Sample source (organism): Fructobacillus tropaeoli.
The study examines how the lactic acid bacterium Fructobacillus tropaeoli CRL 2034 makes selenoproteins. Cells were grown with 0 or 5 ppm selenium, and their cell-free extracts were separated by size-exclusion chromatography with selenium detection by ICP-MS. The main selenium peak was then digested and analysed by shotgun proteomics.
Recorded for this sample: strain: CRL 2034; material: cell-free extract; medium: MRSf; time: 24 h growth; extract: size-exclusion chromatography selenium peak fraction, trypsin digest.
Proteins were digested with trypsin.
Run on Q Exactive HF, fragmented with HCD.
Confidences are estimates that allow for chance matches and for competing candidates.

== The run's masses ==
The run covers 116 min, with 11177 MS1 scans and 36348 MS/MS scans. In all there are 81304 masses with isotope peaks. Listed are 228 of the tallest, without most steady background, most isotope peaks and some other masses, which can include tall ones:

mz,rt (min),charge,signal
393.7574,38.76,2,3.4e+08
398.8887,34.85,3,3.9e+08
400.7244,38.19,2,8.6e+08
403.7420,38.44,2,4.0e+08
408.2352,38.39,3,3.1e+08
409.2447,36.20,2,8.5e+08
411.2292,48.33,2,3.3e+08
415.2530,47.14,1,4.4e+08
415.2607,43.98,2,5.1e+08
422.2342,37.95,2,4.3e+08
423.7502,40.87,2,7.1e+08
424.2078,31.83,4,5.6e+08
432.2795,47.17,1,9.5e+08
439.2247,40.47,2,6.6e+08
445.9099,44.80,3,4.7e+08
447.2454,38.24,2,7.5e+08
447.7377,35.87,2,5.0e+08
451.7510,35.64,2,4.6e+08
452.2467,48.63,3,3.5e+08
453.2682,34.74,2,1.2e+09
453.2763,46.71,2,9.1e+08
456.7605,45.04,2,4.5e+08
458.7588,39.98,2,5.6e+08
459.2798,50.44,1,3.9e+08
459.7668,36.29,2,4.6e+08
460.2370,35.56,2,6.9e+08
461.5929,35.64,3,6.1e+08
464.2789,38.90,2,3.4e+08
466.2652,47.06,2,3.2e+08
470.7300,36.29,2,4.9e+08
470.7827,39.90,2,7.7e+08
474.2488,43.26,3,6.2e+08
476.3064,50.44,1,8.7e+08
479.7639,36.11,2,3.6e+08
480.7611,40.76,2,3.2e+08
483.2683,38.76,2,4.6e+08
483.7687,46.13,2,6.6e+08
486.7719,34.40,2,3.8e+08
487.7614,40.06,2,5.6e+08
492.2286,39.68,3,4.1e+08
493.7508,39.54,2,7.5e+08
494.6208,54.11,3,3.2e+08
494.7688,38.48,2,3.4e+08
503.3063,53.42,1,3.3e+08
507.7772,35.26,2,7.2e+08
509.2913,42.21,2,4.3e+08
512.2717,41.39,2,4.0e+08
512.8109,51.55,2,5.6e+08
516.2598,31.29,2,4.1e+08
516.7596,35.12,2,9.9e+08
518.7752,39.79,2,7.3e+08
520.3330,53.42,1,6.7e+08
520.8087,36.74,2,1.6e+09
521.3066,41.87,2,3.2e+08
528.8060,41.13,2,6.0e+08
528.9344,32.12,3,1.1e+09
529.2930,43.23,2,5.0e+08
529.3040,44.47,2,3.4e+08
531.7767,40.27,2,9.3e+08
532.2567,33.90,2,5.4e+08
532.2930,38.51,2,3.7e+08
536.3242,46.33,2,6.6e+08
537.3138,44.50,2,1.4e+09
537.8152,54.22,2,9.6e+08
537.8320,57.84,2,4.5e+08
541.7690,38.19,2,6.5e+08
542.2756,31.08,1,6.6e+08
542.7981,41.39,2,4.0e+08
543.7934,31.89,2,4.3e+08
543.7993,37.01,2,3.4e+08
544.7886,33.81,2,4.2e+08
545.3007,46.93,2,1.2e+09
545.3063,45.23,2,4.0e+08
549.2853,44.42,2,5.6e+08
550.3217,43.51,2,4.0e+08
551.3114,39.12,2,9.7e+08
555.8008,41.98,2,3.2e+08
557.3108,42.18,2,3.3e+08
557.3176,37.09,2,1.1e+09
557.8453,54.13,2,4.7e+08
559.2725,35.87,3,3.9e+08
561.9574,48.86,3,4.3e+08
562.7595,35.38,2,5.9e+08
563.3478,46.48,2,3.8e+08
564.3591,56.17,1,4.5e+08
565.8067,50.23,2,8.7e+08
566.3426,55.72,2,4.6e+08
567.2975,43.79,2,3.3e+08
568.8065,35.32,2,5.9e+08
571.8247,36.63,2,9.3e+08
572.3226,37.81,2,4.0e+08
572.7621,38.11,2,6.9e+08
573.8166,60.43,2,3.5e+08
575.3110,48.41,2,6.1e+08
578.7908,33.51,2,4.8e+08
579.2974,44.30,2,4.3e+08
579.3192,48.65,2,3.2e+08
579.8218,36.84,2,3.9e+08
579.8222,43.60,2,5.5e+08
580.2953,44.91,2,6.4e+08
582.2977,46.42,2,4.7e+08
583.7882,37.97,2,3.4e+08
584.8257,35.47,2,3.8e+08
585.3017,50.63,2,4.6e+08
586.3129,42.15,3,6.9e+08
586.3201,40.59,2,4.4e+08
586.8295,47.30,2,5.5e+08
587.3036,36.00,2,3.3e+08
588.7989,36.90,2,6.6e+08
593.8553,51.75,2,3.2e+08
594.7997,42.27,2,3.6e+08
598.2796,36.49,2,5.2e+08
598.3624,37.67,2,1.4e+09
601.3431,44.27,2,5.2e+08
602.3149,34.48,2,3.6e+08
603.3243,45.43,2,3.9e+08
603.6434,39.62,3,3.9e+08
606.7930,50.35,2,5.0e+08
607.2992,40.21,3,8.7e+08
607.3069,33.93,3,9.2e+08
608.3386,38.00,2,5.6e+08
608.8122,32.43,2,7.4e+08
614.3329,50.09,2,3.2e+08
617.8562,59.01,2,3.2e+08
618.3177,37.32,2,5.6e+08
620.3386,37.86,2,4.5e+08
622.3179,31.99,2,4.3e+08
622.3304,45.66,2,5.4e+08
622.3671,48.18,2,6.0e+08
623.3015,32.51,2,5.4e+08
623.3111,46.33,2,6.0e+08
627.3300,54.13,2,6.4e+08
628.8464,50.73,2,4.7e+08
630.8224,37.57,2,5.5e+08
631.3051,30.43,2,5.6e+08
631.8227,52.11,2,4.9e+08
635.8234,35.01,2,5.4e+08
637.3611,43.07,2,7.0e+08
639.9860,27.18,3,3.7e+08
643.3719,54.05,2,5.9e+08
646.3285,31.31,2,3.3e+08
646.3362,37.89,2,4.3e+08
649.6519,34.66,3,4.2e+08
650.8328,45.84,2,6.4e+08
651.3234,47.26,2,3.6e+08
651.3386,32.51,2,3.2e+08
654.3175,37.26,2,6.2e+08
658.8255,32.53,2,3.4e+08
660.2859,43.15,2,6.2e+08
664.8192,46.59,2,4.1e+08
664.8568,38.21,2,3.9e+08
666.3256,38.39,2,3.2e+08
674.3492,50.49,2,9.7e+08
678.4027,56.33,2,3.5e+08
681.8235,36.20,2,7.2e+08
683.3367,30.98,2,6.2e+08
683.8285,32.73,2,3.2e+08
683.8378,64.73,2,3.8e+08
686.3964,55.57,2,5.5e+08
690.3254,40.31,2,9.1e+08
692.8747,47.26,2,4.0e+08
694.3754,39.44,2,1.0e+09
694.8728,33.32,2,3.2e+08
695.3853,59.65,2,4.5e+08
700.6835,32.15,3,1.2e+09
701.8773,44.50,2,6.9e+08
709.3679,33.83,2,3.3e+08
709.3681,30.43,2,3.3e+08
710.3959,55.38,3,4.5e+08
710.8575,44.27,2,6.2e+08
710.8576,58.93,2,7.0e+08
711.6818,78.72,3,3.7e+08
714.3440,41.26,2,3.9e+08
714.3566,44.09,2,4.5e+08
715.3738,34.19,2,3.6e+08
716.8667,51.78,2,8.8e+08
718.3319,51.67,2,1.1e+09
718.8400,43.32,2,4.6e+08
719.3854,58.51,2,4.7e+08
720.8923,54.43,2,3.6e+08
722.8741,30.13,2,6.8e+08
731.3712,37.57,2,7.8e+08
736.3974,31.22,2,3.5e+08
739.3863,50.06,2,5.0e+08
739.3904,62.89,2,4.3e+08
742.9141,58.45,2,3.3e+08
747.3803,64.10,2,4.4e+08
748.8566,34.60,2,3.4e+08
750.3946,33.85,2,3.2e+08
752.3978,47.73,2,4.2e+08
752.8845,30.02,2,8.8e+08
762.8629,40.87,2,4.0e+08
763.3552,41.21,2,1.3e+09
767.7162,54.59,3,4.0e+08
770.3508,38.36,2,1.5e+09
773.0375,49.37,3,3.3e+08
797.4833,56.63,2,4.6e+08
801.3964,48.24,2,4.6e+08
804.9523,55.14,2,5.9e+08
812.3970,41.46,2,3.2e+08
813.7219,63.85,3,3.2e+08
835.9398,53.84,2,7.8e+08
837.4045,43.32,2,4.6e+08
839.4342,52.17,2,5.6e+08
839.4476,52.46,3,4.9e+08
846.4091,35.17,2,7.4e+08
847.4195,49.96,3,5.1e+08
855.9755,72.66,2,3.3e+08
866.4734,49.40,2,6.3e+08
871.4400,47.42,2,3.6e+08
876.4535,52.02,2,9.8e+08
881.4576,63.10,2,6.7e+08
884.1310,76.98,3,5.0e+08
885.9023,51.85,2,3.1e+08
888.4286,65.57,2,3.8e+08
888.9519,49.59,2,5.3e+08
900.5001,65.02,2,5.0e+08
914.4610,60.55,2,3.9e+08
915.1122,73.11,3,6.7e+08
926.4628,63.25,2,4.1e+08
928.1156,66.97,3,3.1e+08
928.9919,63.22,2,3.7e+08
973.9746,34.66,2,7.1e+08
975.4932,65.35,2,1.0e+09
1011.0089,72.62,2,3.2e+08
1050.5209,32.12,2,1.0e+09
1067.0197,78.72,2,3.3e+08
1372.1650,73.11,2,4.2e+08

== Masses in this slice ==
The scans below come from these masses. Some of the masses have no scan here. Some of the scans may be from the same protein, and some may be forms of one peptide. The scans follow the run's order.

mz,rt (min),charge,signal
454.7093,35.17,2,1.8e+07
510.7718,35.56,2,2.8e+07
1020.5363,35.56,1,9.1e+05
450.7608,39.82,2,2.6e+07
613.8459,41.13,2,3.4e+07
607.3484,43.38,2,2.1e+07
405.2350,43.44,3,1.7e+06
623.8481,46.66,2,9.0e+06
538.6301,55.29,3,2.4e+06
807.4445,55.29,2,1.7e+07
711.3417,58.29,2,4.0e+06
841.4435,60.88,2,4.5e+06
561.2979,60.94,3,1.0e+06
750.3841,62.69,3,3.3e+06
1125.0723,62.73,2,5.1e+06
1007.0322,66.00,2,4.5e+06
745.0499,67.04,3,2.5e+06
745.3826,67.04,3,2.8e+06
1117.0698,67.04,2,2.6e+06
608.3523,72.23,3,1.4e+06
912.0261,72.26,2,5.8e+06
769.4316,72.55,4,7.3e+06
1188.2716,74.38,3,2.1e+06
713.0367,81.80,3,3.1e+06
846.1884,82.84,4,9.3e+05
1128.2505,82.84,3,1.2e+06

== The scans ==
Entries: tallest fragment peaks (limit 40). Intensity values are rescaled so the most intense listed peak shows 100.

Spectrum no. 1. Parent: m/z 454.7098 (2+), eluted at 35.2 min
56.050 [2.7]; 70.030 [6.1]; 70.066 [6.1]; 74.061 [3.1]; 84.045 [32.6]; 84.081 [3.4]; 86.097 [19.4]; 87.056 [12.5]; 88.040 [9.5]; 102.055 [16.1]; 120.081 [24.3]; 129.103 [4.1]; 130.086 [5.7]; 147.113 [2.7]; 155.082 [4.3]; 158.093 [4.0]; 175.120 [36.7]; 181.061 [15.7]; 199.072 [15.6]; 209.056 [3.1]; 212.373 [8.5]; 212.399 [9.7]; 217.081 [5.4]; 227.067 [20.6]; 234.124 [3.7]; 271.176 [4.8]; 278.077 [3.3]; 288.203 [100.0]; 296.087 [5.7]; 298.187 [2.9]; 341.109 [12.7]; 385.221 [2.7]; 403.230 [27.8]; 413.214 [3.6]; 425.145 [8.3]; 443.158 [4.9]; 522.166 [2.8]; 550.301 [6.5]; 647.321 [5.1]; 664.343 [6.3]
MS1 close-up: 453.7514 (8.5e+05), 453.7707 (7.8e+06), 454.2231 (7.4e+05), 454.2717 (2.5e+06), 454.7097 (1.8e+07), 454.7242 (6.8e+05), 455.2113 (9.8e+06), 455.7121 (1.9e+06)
Interpretation: EDNFDIR
Posterior probability: 0.99
Source protein: UPF0210 protein R53137_KAKDMLNK_00637 (R53137_KAKDMLNK_00637, A0ABN9YPW0)
Matched peaks: [(84.045, "imm. E-H2O"), (86.097, "imm. L/I"), (87.056, "imm. N"), (88.040, "imm. D"), (102.055, "a1"), (120.081, "imm. F"), (158.093, "y1-NH3"), (175.120, "y1"), (217.081, "a2"), (227.067, "b2-H2O"), (271.176, "y2-NH3"), (288.203, "y2"), (341.109, "b3-H2O"), (385.221, "y3-H2O"), (403.230, "y3"), (550.301, "y4"), (647.321, "y5-NH3"), (664.343, "y5")]

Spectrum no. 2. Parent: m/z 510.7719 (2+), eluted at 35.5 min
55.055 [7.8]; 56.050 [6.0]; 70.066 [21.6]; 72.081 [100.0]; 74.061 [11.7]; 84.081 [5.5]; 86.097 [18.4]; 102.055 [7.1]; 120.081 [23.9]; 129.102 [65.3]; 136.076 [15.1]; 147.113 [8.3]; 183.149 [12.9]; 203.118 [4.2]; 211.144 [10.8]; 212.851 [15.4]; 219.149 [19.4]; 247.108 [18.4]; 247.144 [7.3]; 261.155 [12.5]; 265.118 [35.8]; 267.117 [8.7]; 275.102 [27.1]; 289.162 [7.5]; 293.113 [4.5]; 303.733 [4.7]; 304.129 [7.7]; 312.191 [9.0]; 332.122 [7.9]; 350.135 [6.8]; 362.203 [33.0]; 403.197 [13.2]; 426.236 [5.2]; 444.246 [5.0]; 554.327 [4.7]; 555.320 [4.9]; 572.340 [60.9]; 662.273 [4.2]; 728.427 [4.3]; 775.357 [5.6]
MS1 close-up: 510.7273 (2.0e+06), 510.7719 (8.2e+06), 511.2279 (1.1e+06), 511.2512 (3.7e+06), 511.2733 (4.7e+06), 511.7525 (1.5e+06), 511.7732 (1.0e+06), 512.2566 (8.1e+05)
Interpretation: EYGVPITNK
Posterior probability: 0.99
Source protein: UPF0210 protein R53137_KAKDMLNK_00637 (R53137_KAKDMLNK_00637, A0ABN9YPW0)
Matched peaks: [(70.066, "imm. P"), (72.081, "imm. V"), (74.061, "imm. T"), (84.081, "imm. K-NH3"), (86.097, "imm. L/I"), (102.055, "a1"), (129.102, "y1-H2O"), (136.076, "imm. Y"), (147.113, "y1"), (183.149, "int. PI-CO"), (211.144, "int. PI"), (261.155, "y2"), (265.118, "a2"), (275.102, "b2-H2O"), (293.113, "b2"), (312.191, "int. PIT"), (332.122, "b3-H2O"), (350.135, "b3"), (362.203, "y3"), (426.236, "int. PITN"), (554.327, "y5-H2O"), (572.340, "y5"), (728.427, "y7")]

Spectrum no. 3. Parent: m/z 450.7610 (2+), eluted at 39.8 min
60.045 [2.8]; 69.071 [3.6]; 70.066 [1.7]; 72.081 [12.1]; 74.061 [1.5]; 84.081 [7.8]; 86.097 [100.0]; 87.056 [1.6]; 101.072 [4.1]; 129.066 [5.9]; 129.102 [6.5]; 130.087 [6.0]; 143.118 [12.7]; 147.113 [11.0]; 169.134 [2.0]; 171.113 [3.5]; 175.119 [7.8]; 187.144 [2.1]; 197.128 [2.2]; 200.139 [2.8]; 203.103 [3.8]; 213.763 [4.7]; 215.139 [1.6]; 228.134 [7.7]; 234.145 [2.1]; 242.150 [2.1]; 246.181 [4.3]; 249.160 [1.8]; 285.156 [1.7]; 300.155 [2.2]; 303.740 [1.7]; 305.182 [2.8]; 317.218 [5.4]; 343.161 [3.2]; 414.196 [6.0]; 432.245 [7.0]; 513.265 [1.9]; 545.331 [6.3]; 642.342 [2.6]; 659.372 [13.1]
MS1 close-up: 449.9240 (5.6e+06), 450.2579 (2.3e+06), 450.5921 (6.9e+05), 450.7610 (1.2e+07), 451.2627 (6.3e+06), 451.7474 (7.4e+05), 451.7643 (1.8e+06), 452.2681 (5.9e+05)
Interpretation: AGINLDAVK
Posterior probability: 0.99
Source protein: UPF0210 protein R53137_KAKDMLNK_00637 (R53137_KAKDMLNK_00637, A0ABN9YPW0)
Matched peaks: [(72.081, "imm. V"), (84.081, "imm. K-NH3"), (86.097, "imm. L/I"), (87.056, "imm. N"), (101.072, "a2"), (129.066, "b2"), (129.102, "y1-H2O"), (130.087, "y1-NH3"), (143.118, "int. GI-CO"), (147.113, "y1"), (171.113, "int. GI"), (200.139, "int. IN-CO"), (228.134, "int. IN"), (242.150, "b3"), (246.181, "y2"), (285.156, "int. GIN"), (300.155, "int. LDA"), (317.218, "y3"), (343.161, "int. NLD"), (414.196, "int. NLDA"), (432.245, "y4"), (545.331, "y5"), (642.342, "y6-NH3"), (659.372, "y6")]

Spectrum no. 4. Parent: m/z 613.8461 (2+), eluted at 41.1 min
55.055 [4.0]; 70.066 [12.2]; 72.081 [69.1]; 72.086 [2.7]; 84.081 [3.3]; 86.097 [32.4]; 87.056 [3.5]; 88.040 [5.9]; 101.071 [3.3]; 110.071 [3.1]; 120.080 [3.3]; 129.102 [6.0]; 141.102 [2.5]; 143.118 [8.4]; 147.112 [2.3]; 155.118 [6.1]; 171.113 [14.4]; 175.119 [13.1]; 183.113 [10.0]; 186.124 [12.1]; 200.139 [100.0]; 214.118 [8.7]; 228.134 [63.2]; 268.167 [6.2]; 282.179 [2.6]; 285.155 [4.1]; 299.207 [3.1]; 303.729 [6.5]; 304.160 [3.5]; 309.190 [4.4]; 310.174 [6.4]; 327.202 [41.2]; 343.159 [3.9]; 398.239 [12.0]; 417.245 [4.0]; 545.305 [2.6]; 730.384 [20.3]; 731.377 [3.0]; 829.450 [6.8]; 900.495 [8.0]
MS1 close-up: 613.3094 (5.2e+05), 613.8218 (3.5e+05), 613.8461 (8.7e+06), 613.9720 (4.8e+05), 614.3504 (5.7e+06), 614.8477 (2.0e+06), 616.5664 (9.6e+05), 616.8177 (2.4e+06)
Interpretation: NLVAVGQQIER
Posterior probability: 0.99
Source protein: UPF0210 protein R53137_KAKDMLNK_00637 (R53137_KAKDMLNK_00637, A0ABN9YPW0)
Matched peaks: [(72.081, "imm. V"), (86.097, "imm. L/I"), (87.056, "a1"), (101.071, "imm. Q"), (143.118, "int. VA-CO"), (171.113, "int. VA"), (175.119, "y1"), (200.139, "a2"), (228.134, "b2"), (285.155, "int. VGQ"), (299.207, "a3"), (304.160, "y2"), (309.190, "b3-H2O"), (310.174, "b3-NH3"), (327.202, "b3"), (398.239, "b4"), (417.245, "y3"), (545.305, "y4"), (730.384, "y6"), (829.450, "y7"), (900.495, "y8")]

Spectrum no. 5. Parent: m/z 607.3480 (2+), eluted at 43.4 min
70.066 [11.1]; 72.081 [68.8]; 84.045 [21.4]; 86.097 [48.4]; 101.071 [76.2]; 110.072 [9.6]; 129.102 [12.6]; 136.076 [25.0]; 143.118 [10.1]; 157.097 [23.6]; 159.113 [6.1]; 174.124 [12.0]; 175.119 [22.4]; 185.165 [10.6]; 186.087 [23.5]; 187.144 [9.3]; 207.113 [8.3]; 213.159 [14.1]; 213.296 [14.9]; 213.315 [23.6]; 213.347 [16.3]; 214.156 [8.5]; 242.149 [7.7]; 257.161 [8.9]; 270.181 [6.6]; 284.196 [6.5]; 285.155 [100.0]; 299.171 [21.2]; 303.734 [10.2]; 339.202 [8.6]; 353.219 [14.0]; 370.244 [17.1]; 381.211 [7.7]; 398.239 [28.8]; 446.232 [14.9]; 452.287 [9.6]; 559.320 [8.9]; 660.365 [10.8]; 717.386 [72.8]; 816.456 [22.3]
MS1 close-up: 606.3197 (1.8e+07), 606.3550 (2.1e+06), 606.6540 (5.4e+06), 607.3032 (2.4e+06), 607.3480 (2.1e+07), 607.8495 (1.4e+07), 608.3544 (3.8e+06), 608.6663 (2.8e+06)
Interpretation: VGQLVGTIAAER
Posterior probability: 0.99
Source protein: UPF0210 protein R53137_KAKDMLNK_00637 (R53137_KAKDMLNK_00637, A0ABN9YPW0)
Matched peaks: [(72.081, "imm. V"), (84.045, "imm. E-H2O"), (86.097, "imm. L/I"), (101.071, "imm. Q"), (129.102, "a2"), (157.097, "b2"), (175.119, "y1"), (185.165, "int. LV-CO"), (186.087, "int. GQ"), (213.159, "int. LV"), (214.156, "int. QL-CO"), (242.149, "int. QL"), (257.161, "a3"), (270.181, "int. LVG"), (285.155, "b3"), (299.171, "int. GQL"), (370.244, "a4"), (381.211, "b4-NH3"), (398.239, "b4"), (446.232, "y4"), (559.320, "y5"), (660.365, "y6"), (717.386, "y7"), (816.456, "y8")]

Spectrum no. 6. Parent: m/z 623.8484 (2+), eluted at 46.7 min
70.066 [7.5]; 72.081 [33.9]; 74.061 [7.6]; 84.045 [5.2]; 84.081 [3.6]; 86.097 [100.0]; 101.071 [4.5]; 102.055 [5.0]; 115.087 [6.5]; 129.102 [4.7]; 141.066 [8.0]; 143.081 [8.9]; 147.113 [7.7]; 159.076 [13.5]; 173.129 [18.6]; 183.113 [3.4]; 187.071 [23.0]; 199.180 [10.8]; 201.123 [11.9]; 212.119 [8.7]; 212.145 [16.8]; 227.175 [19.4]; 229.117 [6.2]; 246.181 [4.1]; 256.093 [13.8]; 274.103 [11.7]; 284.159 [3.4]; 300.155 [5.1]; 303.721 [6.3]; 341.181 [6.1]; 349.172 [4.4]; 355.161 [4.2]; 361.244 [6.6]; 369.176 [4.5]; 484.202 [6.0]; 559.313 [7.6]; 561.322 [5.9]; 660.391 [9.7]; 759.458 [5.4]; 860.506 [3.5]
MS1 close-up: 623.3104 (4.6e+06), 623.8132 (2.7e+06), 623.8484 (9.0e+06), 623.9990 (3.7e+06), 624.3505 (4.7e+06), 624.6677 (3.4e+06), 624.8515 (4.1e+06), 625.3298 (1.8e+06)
Interpretation: GESITVVAETIK
Posterior probability: 0.99
Source protein: UPF0210 protein R53137_KAKDMLNK_00637 (R53137_KAKDMLNK_00637, A0ABN9YPW0)
Matched peaks: [(72.081, "imm. V"), (74.061, "imm. T"), (84.045, "imm. E-H2O"), (84.081, "imm. K-NH3"), (86.097, "imm. L/I"), (102.055, "imm. E"), (129.102, "y1-H2O"), (147.113, "y1"), (159.076, "a2"), (173.129, "int. SI-CO"), (183.113, "int. SI-H2O"), (187.071, "b2"), (201.123, "int. SI"), (256.093, "b3-H2O"), (274.103, "b3"), (300.155, "int. VAE"), (361.244, "y3"), (369.176, "b4-H2O"), (561.322, "y5"), (660.391, "y6"), (759.458, "y7"), (860.506, "y8")]

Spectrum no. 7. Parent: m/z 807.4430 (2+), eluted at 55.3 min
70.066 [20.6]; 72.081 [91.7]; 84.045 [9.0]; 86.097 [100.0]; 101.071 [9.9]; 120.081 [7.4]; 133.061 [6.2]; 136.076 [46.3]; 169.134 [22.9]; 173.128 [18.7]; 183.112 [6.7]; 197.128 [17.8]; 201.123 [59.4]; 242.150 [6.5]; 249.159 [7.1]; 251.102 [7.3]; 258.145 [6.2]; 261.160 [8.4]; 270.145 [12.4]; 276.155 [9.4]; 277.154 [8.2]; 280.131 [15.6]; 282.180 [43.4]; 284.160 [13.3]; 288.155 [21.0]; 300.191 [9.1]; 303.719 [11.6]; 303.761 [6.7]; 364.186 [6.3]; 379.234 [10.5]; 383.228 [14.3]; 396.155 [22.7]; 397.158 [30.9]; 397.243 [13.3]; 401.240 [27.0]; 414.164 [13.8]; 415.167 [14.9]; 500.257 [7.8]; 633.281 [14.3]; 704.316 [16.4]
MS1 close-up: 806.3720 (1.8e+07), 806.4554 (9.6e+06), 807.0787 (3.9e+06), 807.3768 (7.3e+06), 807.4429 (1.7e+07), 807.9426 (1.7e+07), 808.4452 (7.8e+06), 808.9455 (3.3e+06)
Interpretation: ISVTPVSLIAGNADEK
Posterior probability: 0.90
Source protein: a variant or close relative of UPF0210 protein R53137_KAKDMLNK_00637 (R53137_KAKDMLNK_00637, A0ABN9YPW0)
Matched peaks: [(70.066, "imm. P"), (72.081, "imm. V"), (84.045, "imm. E-H2O"), (86.097, "imm. L/I"), (169.134, "int. PV-CO"), (173.128, "a2"), (183.112, "b2-H2O"), (197.128, "int. PV"), (201.123, "b2"), (242.150, "int. IAG"), (258.145, "y2-H2O"), (270.145, "int. SVT-H2O"), (276.155, "y2"), (282.180, "b3-H2O"), (284.160, "int. PVS"), (288.155, "int. SVT"), (300.191, "b3"), (383.228, "b4-H2O"), (397.243, "int. VTPV"), (401.240, "b4"), (500.257, "y10-H2O++"), (633.281, "y6"), (704.316, "y7")]

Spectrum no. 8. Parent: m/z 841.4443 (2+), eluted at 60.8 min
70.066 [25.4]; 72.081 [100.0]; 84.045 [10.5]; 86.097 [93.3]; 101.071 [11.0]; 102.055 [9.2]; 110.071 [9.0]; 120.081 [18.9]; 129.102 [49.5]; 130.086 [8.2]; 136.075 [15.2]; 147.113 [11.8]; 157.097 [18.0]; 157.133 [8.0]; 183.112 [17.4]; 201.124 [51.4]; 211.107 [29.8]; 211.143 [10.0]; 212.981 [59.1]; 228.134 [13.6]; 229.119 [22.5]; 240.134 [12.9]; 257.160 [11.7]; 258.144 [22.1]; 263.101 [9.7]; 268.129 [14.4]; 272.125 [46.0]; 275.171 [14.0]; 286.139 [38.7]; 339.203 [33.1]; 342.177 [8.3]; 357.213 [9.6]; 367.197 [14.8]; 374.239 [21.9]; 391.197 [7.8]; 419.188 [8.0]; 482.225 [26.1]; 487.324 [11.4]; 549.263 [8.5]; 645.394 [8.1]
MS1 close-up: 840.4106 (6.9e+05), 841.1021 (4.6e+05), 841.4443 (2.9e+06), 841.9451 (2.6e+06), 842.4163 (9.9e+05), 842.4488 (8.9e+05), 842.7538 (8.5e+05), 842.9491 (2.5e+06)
Interpretation: EVGVDFIGGYSALVQK
Posterior probability: 0.90
Source protein: UPF0210 protein R53137_KAKDMLNK_00637 (R53137_KAKDMLNK_00637, A0ABN9YPW0)
Matched peaks: [(72.081, "imm. V"), (84.045, "imm. E-H2O"), (86.097, "imm. L/I"), (101.071, "imm. Q"), (102.055, "a1"), (120.081, "imm. F"), (129.102, "y1-H2O"), (130.086, "y1-NH3"), (136.075, "imm. Y"), (147.113, "y1"), (157.097, "int. VG"), (201.124, "a2"), (211.107, "b2-H2O"), (228.134, "int. VQ"), (229.119, "b2"), (257.160, "y2-H2O"), (258.144, "a3"), (263.101, "int. DF"), (268.129, "b3-H2O"), (272.125, "int. GVD"), (275.171, "y2"), (286.139, "b3"), (357.213, "y3-NH3"), (367.197, "b4-H2O"), (374.239, "y3"), (391.197, "int. IGGY"), (482.225, "b5-H2O"), (487.324, "y4"), (645.394, "y6")]

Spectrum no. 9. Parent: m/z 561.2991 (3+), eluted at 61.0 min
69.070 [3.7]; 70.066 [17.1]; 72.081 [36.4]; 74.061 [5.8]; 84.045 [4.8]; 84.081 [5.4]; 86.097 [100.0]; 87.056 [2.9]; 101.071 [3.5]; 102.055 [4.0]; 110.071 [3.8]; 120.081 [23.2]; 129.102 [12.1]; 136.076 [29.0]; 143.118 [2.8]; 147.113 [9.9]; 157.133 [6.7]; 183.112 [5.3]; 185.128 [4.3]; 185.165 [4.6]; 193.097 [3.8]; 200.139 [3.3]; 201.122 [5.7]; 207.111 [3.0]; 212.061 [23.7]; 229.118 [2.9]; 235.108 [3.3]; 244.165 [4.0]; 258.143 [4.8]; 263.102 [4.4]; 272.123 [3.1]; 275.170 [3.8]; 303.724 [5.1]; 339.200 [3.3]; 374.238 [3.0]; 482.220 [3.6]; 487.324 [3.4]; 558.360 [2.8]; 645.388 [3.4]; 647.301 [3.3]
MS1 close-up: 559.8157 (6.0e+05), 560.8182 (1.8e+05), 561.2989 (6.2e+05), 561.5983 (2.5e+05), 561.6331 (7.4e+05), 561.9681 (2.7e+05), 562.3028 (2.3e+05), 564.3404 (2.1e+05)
The same neutral mass as scan 8, in a different charge state and at about the same time. Shared peaks include that scan's b2, y1, y2, y3, y4 and y6.
Interpretation: EVGVDFIGGYSALVQK
Posterior probability: 0.99
Source protein: UPF0210 protein R53137_KAKDMLNK_00637 (R53137_KAKDMLNK_00637, A0ABN9YPW0)
Matched peaks: [(72.081, "imm. V"), (74.061, "y1++"), (84.045, "imm. E-H2O"), (84.081, "imm. K-NH3"), (86.097, "imm. L/I"), (101.071, "imm. Q"), (102.055, "a1"), (120.081, "imm. F"), (129.102, "y1-H2O"), (136.076, "imm. Y"), (147.113, "y1"), (157.133, "int. AL-CO"), (185.128, "int. AL"), (201.122, "a2"), (229.118, "b2"), (235.108, "int. DF-CO"), (244.165, "y4++"), (258.143, "a3"), (263.102, "int. DF"), (272.123, "int. GVD"), (275.170, "y2"), (374.238, "y3"), (482.220, "b5-H2O"), (487.324, "y4"), (558.360, "y5"), (645.388, "y6"), (647.301, "b6")]

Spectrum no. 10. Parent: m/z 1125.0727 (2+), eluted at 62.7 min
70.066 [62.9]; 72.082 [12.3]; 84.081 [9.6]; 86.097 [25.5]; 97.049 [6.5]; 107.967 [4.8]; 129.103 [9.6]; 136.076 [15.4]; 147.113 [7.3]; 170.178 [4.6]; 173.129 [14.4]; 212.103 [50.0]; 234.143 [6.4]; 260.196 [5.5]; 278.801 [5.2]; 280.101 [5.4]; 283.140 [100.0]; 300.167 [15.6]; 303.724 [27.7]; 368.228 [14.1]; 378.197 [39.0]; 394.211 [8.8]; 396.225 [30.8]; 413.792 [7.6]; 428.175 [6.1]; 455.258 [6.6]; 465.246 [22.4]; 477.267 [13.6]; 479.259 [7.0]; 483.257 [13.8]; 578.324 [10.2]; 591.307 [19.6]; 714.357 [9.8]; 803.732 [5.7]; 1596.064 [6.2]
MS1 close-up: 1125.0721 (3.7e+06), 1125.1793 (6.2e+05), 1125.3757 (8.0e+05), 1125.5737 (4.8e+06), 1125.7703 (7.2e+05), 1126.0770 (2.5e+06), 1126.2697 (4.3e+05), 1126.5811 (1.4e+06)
Interpretation: SLPNALTETDVVMSSINVGSSK
Posterior probability: 0.90
Source protein: UPF0210 protein R53137_KAKDMLNK_00637 (R53137_KAKDMLNK_00637, A0ABN9YPW0)
Matched peaks: [(70.066, "imm. P"), (72.082, "imm. V"), (84.081, "imm. K-NH3"), (86.097, "imm. L/I"), (129.103, "y1-H2O"), (147.113, "y1"), (173.129, "a2"), (212.103, "int. PN"), (234.143, "y2"), (283.140, "int. PNA"), (378.197, "y4"), (394.211, "b4-H2O"), (396.225, "int. LPNA"), (455.258, "a5"), (465.246, "b5-H2O"), (477.267, "y5"), (483.257, "b5"), (578.324, "b6-H2O"), (591.307, "y6")]

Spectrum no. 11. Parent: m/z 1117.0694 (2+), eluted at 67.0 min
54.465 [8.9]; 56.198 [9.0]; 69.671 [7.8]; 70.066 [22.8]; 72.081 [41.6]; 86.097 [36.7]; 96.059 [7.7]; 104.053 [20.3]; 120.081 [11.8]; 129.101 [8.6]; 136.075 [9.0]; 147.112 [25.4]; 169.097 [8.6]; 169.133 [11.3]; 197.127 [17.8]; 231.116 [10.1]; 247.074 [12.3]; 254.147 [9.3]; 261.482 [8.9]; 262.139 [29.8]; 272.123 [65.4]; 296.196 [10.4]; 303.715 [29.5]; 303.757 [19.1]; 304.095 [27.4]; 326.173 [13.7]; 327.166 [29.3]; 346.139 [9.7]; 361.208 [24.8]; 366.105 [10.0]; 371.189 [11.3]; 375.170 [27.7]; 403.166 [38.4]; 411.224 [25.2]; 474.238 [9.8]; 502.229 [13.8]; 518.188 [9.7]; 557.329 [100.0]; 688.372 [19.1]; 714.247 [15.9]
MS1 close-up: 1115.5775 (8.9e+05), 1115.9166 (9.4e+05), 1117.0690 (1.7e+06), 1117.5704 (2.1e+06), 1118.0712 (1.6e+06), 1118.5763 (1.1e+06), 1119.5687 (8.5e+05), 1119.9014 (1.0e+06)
Interpretation: VGDMVDYGGLLGTAPVMPVVDK
Posterior probability: 0.90
Source protein: UPF0210 protein R53137_KAKDMLNK_00637 (R53137_KAKDMLNK_00637, A0ABN9YPW0)
Matched peaks: [(70.066, "imm. P"), (72.081, "imm. V"), (86.097, "imm. L/I"), (104.053, "imm. M"), (129.101, "a2"), (136.075, "imm. Y"), (147.112, "y1"), (169.097, "int. AP"), (169.133, "int. PV-CO"), (197.127, "int. PV"), (231.116, "int. MV"), (247.074, "int. DM"), (262.139, "y2"), (272.123, "b3"), (296.196, "int. PVV"), (304.095, "int. GDM"), (327.166, "int. GTAP"), (361.208, "y3"), (375.170, "a4"), (403.166, "b4"), (411.224, "int. PVVD"), (474.238, "a5"), (502.229, "b5"), (557.329, "y5"), (688.372, "y6")]

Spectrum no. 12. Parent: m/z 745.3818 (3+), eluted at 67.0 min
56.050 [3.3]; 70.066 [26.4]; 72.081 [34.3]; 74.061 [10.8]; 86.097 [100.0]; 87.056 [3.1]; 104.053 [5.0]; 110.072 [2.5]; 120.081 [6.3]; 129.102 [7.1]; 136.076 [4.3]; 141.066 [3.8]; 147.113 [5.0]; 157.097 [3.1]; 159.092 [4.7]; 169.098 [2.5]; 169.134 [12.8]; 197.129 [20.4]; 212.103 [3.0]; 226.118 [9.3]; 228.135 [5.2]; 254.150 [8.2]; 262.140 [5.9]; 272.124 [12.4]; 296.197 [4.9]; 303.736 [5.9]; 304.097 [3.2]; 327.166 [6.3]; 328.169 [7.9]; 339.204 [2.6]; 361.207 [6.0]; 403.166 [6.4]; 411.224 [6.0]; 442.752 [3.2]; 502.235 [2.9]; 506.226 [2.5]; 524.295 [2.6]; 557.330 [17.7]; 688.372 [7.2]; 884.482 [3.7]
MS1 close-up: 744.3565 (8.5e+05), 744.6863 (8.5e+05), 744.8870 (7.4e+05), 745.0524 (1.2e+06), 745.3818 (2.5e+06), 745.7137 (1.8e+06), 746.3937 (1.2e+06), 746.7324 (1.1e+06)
Interpretation: VGDMVDYGGLLGTAPVMPVVDK as its M+1 isotope
Posterior probability: 0.90
Source protein: UPF0210 protein R53137_KAKDMLNK_00637 (R53137_KAKDMLNK_00637, A0ABN9YPW0)
Matched peaks: [(70.066, "imm. P"), (72.081, "imm. V"), (74.061, "y1++"), (86.097, "imm. L/I"), (104.053, "imm. M"), (129.102, "a2"), (136.076, "imm. Y"), (147.113, "y1"), (157.097, "b2"), (169.098, "int. AP"), (169.134, "int. PV-CO"), (197.129, "int. PV"), (228.135, "int. GGL"), (262.140, "y2"), (272.124, "b3"), (296.197, "int. PVV"), (304.097, "int. GDM"), (327.166, "int. GTAP"), (328.169, "int. PVM"), (361.207, "y3"), (403.166, "b4"), (411.224, "int. PVVD"), (442.752, "y8++"), (502.235, "b5"), (524.295, "int. PVMPV"), (557.330, "y5"), (688.372, "y6"), (884.482, "y8")]

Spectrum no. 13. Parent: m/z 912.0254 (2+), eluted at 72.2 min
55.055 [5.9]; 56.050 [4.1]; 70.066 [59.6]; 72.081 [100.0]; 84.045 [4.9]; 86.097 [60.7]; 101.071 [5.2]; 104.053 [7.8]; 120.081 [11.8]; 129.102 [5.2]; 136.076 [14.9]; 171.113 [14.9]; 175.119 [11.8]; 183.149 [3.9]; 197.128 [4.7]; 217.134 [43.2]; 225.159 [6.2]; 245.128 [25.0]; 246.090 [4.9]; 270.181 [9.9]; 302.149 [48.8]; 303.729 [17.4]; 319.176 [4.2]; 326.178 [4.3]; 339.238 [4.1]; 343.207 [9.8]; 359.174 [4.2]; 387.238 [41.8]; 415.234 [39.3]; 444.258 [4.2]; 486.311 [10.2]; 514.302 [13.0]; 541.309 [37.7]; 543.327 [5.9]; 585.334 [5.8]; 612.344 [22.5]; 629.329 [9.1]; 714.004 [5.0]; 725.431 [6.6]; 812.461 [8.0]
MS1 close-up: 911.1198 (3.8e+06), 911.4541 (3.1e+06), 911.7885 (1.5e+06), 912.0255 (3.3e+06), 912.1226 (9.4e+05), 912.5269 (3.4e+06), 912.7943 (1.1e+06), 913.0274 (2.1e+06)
Interpretation: LGVPFGIVDLSLAPTPAR
Posterior probability: 0.99
Source protein: UPF0210 protein R53137_KAKDMLNK_00637 (R53137_KAKDMLNK_00637, A0ABN9YPW0)
Matched peaks: [(70.066, "imm. P"), (72.081, "imm. V"), (86.097, "imm. L/I"), (120.081, "imm. F"), (171.113, "b2"), (175.119, "y1"), (197.128, "int. VP"), (217.134, "int. PF-CO"), (245.128, "int. PF"), (270.181, "b3"), (302.149, "int. PFG"), (326.178, "y3-NH3"), (343.207, "y3"), (415.234, "int. PFGI"), (444.258, "y4"), (514.302, "b5"), (541.309, "y5"), (612.344, "y6"), (629.329, "int. PFGIVD"), (725.431, "y7"), (812.461, "y8")]

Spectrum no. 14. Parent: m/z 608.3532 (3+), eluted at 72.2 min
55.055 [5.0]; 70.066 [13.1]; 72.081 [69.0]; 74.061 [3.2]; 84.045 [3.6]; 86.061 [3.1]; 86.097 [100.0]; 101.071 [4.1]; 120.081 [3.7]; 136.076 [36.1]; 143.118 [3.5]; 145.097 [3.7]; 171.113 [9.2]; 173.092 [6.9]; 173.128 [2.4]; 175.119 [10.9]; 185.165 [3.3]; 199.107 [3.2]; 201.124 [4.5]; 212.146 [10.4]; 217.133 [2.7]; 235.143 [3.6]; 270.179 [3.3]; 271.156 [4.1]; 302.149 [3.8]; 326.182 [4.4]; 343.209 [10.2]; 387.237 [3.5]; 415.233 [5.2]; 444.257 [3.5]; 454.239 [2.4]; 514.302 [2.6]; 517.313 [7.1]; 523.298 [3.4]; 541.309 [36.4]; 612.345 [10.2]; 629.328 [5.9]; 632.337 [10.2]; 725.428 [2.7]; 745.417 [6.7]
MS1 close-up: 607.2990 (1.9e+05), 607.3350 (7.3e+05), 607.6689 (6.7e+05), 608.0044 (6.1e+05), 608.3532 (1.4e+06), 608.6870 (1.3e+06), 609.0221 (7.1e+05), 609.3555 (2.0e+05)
The same neutral mass as scan 13, at another charge and at about the same time. Recurring here: that scan's b3, b5, y1, y3, y4, y5, y6 and y7.
Interpretation: LGVPFGIVDLSLAPTPAR
Posterior probability: 0.99
Source protein: UPF0210 protein R53137_KAKDMLNK_00637 (R53137_KAKDMLNK_00637, A0ABN9YPW0)
Matched peaks: [(70.066, "imm. P"), (72.081, "imm. V"), (74.061, "imm. T"), (86.097, "imm. L/I"), (120.081, "imm. F"), (143.118, "a2"), (171.113, "b2"), (173.128, "int. LS-CO"), (175.119, "y1"), (199.107, "int. PT"), (201.124, "int. LS"), (270.179, "b3"), (271.156, "y5++"), (302.149, "int. PFG"), (326.182, "y3-NH3"), (343.209, "y3"), (415.233, "int. PFGI"), (444.257, "y4"), (514.302, "b5"), (523.298, "y5-H2O"), (541.309, "y5"), (612.345, "y6"), (629.328, "int. PFGIVD"), (725.428, "y7")]

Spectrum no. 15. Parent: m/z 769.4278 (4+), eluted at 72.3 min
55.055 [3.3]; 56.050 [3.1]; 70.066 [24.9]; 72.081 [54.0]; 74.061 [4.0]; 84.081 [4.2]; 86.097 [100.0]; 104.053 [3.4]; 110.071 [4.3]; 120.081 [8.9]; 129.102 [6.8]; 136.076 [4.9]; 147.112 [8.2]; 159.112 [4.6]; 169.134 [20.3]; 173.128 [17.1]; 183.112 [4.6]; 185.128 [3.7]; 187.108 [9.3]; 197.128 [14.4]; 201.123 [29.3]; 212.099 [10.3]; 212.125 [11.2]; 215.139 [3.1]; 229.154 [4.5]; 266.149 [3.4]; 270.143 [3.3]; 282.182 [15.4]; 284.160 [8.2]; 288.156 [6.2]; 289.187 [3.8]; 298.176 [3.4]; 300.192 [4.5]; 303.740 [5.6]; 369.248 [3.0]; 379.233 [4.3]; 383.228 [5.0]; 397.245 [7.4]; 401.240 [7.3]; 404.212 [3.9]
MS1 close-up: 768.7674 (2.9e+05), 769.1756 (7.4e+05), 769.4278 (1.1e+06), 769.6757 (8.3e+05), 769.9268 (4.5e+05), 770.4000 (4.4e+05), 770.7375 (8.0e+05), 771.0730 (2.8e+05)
Interpretation: ISVTPVSLIAGNADEKEILVLAHALDDAAK as its M+1 isotope
Posterior probability: 0.60
Source protein: a variant or close relative of UPF0210 protein R53137_KAKDMLNK_00637 (R53137_KAKDMLNK_00637, A0ABN9YPW0), if the peptide is right
Matched peaks: [(70.066, "imm. P"), (72.081, "imm. V"), (74.061, "y1++"), (84.081, "imm. K-NH3"), (86.097, "imm. L/I"), (110.071, "imm. H"), (129.102, "y1-H2O"), (147.112, "y1"), (159.112, "int. SV-CO"), (169.134, "int. PV-CO"), (173.128, "a2"), (183.112, "b2-H2O"), (185.128, "int. IA"), (187.108, "int. SV"), (197.128, "int. PV"), (201.123, "b2"), (266.149, "int. PVS-H2O"), (270.143, "int. SVT-H2O"), (282.182, "b3-H2O"), (284.160, "int. PVS"), (288.156, "int. SVT"), (289.187, "y3"), (298.176, "int. VTP"), (300.192, "b3"), (383.228, "b4-H2O"), (397.245, "int. VTPV"), (401.240, "b4"), (404.212, "y4")]

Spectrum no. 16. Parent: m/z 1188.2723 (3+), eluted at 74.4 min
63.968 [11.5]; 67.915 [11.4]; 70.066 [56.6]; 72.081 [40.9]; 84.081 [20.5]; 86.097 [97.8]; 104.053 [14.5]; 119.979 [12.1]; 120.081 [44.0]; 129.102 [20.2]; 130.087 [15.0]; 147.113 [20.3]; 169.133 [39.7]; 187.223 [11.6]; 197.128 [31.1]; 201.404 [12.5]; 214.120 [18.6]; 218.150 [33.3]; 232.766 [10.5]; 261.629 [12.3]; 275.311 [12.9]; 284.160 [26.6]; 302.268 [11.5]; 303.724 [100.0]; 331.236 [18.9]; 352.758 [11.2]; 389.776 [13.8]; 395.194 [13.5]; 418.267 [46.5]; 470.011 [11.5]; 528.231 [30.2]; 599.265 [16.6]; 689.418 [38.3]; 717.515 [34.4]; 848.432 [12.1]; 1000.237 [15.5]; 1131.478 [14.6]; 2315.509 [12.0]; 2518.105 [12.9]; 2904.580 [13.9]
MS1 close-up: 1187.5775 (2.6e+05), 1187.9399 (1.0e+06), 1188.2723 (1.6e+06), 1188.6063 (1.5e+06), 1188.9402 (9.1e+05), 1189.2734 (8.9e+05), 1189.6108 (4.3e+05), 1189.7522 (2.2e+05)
Interpretation: GGVMASQGVGGLSGAFIPVSEDAGMIDAVQAGTLSLAK as its M+1 isotope
Posterior probability: 0.60
Source protein: UPF0210 protein R53137_KAKDMLNK_00637 (R53137_KAKDMLNK_00637, A0ABN9YPW0), if the peptide is right
Matched peaks: [(70.066, "imm. P"), (72.081, "imm. V"), (84.081, "imm. K-NH3"), (86.097, "imm. L/I"), (104.053, "imm. M"), (120.081, "imm. F"), (129.102, "y1-H2O"), (130.087, "y1-NH3"), (147.113, "y1"), (169.133, "int. PV-CO"), (197.128, "int. PV"), (214.120, "b3"), (218.150, "y2"), (284.160, "int. PVS"), (331.236, "y3"), (418.267, "y4"), (528.231, "int. PVSED"), (599.265, "int. PVSEDA"), (689.418, "y7")]

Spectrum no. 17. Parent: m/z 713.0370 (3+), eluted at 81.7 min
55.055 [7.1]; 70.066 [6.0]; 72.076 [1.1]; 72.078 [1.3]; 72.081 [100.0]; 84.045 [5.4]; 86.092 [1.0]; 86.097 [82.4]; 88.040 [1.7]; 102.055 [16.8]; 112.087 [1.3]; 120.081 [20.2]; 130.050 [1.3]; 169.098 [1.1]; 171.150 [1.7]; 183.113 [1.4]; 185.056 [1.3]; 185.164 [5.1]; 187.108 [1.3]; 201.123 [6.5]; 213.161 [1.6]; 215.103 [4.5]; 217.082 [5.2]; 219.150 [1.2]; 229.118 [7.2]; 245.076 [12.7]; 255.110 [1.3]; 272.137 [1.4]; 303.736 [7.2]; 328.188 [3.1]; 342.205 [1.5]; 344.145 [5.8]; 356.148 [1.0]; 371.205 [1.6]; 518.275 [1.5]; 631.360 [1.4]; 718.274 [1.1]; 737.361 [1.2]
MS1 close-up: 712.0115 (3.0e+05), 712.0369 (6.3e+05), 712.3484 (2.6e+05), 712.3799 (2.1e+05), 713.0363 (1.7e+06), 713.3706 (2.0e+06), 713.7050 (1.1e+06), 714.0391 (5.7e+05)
Interpretation: SSADFINRGGHVPAPIHSFK
Posterior probability: 0.55
Source protein: UPF0210 protein R53137_KAKDMLNK_00637 (R53137_KAKDMLNK_00637, A0ABN9YPW0), if the peptide is right
Matched peaks: [(70.066, "imm. P"), (72.081, "imm. V"), (86.097, "imm. L/I"), (88.040, "imm. D"), (112.087, "imm. R-NH3"), (120.081, "imm. F"), (169.098, "int. PA"), (518.275, "y4"), (631.360, "y5")]

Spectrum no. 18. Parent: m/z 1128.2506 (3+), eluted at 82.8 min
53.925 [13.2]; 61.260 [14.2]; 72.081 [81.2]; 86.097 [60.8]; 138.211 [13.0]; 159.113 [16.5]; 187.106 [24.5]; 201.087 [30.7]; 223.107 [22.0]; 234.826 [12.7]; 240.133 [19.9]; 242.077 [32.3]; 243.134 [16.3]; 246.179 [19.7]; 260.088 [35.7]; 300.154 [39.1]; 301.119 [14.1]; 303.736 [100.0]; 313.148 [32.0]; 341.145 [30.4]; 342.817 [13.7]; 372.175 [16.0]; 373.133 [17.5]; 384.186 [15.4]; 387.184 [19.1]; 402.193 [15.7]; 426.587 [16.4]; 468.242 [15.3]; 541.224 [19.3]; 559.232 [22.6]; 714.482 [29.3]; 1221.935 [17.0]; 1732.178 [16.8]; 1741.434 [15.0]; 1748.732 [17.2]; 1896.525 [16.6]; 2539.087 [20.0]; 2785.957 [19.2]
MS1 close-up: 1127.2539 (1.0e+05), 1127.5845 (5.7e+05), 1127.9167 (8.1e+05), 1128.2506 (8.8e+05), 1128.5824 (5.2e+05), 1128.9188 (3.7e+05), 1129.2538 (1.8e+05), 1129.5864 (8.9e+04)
Interpretation: GDSVAEVLEEIGLEQVGTHGTTAALMLLNDAVK as its M+2 isotope
Posterior probability: 0.60
Source protein: UPF0210 protein R53137_KAKDMLNK_00637 (R53137_KAKDMLNK_00637, A0ABN9YPW0), if the peptide is right
Matched peaks: [(72.081, "imm. V"), (86.097, "imm. L/I"), (159.113, "y3++"), (242.077, "b3-H2O"), (246.179, "y2"), (260.088, "b3"), (300.154, "int. VAE"), (341.145, "b4-H2O"), (372.175, "int. LEE"), (387.184, "int. SVAE"), (541.224, "b6-H2O"), (559.232, "b6")]

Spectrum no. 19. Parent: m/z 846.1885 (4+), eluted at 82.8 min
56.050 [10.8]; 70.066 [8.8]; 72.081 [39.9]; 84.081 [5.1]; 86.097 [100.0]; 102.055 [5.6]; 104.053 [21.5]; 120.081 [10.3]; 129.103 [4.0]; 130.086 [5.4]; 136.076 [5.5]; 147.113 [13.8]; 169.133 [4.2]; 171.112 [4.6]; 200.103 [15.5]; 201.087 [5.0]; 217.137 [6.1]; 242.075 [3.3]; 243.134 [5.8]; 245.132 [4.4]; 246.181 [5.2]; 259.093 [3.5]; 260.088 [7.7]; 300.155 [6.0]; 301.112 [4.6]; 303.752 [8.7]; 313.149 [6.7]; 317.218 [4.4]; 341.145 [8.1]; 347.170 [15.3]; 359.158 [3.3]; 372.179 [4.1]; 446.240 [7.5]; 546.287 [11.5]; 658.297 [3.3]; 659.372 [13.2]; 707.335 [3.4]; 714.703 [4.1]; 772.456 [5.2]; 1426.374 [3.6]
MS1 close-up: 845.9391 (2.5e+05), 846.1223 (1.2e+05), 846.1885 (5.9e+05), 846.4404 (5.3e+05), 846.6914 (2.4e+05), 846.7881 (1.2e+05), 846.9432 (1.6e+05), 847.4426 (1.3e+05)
Interpretation: GDSVAEVLEEIGLEQVGTHGTTAALMLLNDAVK as its M+1 isotope
Posterior probability: 0.90
Source protein: UPF0210 protein R53137_KAKDMLNK_00637 (R53137_KAKDMLNK_00637, A0ABN9YPW0)
Matched peaks: [(72.081, "imm. V"), (84.081, "imm. K-NH3"), (86.097, "imm. L/I"), (102.055, "imm. E"), (104.053, "imm. M"), (129.103, "y1-H2O"), (130.086, "y1-NH3"), (147.113, "y1"), (171.112, "int. VA"), (201.087, "int. AE"), (217.137, "int. LM-CO"), (242.075, "b3-H2O"), (243.134, "int. LE"), (245.132, "int. LM"), (246.181, "y2"), (259.093, "int. EE"), (260.088, "b3"), (300.155, "int. VAE"), (301.112, "int. NDA"), (317.218, "y3"), (341.145, "b4-H2O"), (359.158, "b4"), (372.179, "int. LEE"), (546.287, "y5"), (658.297, "b7"), (659.372, "y6"), (772.456, "y7")]

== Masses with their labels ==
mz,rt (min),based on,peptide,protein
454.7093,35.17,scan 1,EDNFDIR,UPF0210 protein R53137_KAKDMLNK_00637 (A0ABN9YPW0)
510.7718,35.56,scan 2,EYGVPITNK,UPF0210 protein R53137_KAKDMLNK_00637 (A0ABN9YPW0)
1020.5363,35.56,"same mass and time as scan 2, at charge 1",EYGVPITNK,UPF0210 protein R53137_KAKDMLNK_00637 (A0ABN9YPW0)
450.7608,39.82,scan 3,AGINLDAVK,UPF0210 protein R53137_KAKDMLNK_00637 (A0ABN9YPW0)
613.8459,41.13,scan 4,NLVAVGQQIER,UPF0210 protein R53137_KAKDMLNK_00637 (A0ABN9YPW0)
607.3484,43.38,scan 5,VGQLVGTIAAER,UPF0210 protein R53137_KAKDMLNK_00637 (A0ABN9YPW0)
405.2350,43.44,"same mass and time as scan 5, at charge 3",VGQLVGTIAAER,UPF0210 protein R53137_KAKDMLNK_00637 (A0ABN9YPW0)
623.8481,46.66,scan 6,GESITVVAETIK,UPF0210 protein R53137_KAKDMLNK_00637 (A0ABN9YPW0)
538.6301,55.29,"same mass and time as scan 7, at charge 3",ISVTPVSLIAGNADEK,a variant or close relative of UPF0210 protein R53137_KAKDMLNK_00637 (A0ABN9YPW0)
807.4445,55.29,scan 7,ISVTPVSLIAGNADEK,a variant or close relative of UPF0210 protein R53137_KAKDMLNK_00637 (A0ABN9YPW0)
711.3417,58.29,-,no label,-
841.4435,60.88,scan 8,EVGVDFIGGYSALVQK,UPF0210 protein R53137_KAKDMLNK_00637 (A0ABN9YPW0)
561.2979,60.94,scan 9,EVGVDFIGGYSALVQK,UPF0210 protein R53137_KAKDMLNK_00637 (A0ABN9YPW0)
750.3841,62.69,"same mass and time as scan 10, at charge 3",SLPNALTETDVVMSSINVGSSK,UPF0210 protein R53137_KAKDMLNK_00637 (A0ABN9YPW0)
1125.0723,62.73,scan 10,SLPNALTETDVVMSSINVGSSK,UPF0210 protein R53137_KAKDMLNK_00637 (A0ABN9YPW0)
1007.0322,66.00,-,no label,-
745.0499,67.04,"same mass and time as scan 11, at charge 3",VGDMVDYGGLLGTAPVMPVVDK,UPF0210 protein R53137_KAKDMLNK_00637 (A0ABN9YPW0)
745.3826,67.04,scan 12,VGDMVDYGGLLGTAPVMPVVDK as its M+1 isotope,UPF0210 protein R53137_KAKDMLNK_00637 (A0ABN9YPW0)
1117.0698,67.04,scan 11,VGDMVDYGGLLGTAPVMPVVDK,UPF0210 protein R53137_KAKDMLNK_00637 (A0ABN9YPW0)
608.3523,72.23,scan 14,LGVPFGIVDLSLAPTPAR,UPF0210 protein R53137_KAKDMLNK_00637 (A0ABN9YPW0)
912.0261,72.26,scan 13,LGVPFGIVDLSLAPTPAR,UPF0210 protein R53137_KAKDMLNK_00637 (A0ABN9YPW0)
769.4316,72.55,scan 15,ISVTPVSLIAGNADEKEILVLAHALDDAAK as its M+1 isotope (uncertain),"a variant or close relative of UPF0210 protein R53137_KAKDMLNK_00637 (A0ABN9YPW0), if the peptide is right"
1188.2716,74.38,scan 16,GGVMASQGVGGLSGAFIPVSEDAGMIDAVQAGTLSLAK as its M+1 isotope (uncertain),"UPF0210 protein R53137_KAKDMLNK_00637 (A0ABN9YPW0), if the peptide is right"
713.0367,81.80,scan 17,SSADFINRGGHVPAPIHSFK (uncertain),"UPF0210 protein R53137_KAKDMLNK_00637 (A0ABN9YPW0), if the peptide is right"
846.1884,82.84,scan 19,GDSVAEVLEEIGLEQVGTHGTTAALMLLNDAVK as its M+1 isotope,UPF0210 protein R53137_KAKDMLNK_00637 (A0ABN9YPW0)
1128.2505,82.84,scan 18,GDSVAEVLEEIGLEQVGTHGTTAALMLLNDAVK as its M+2 isotope (uncertain),"UPF0210 protein R53137_KAKDMLNK_00637 (A0ABN9YPW0), if the peptide is right"

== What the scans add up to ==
- Scans 1, 2, 3, 4, 5, 6, 7, 8, 9, 10, 11, 12, 13, 14 and 19: 12 peptides of UPF0210 protein R53137_KAKDMLNK_00637 (R53137_KAKDMLNK_00637, A0ABN9YPW0) or of its close relatives. Scans 15, 16, 17 and 18 may belong here too.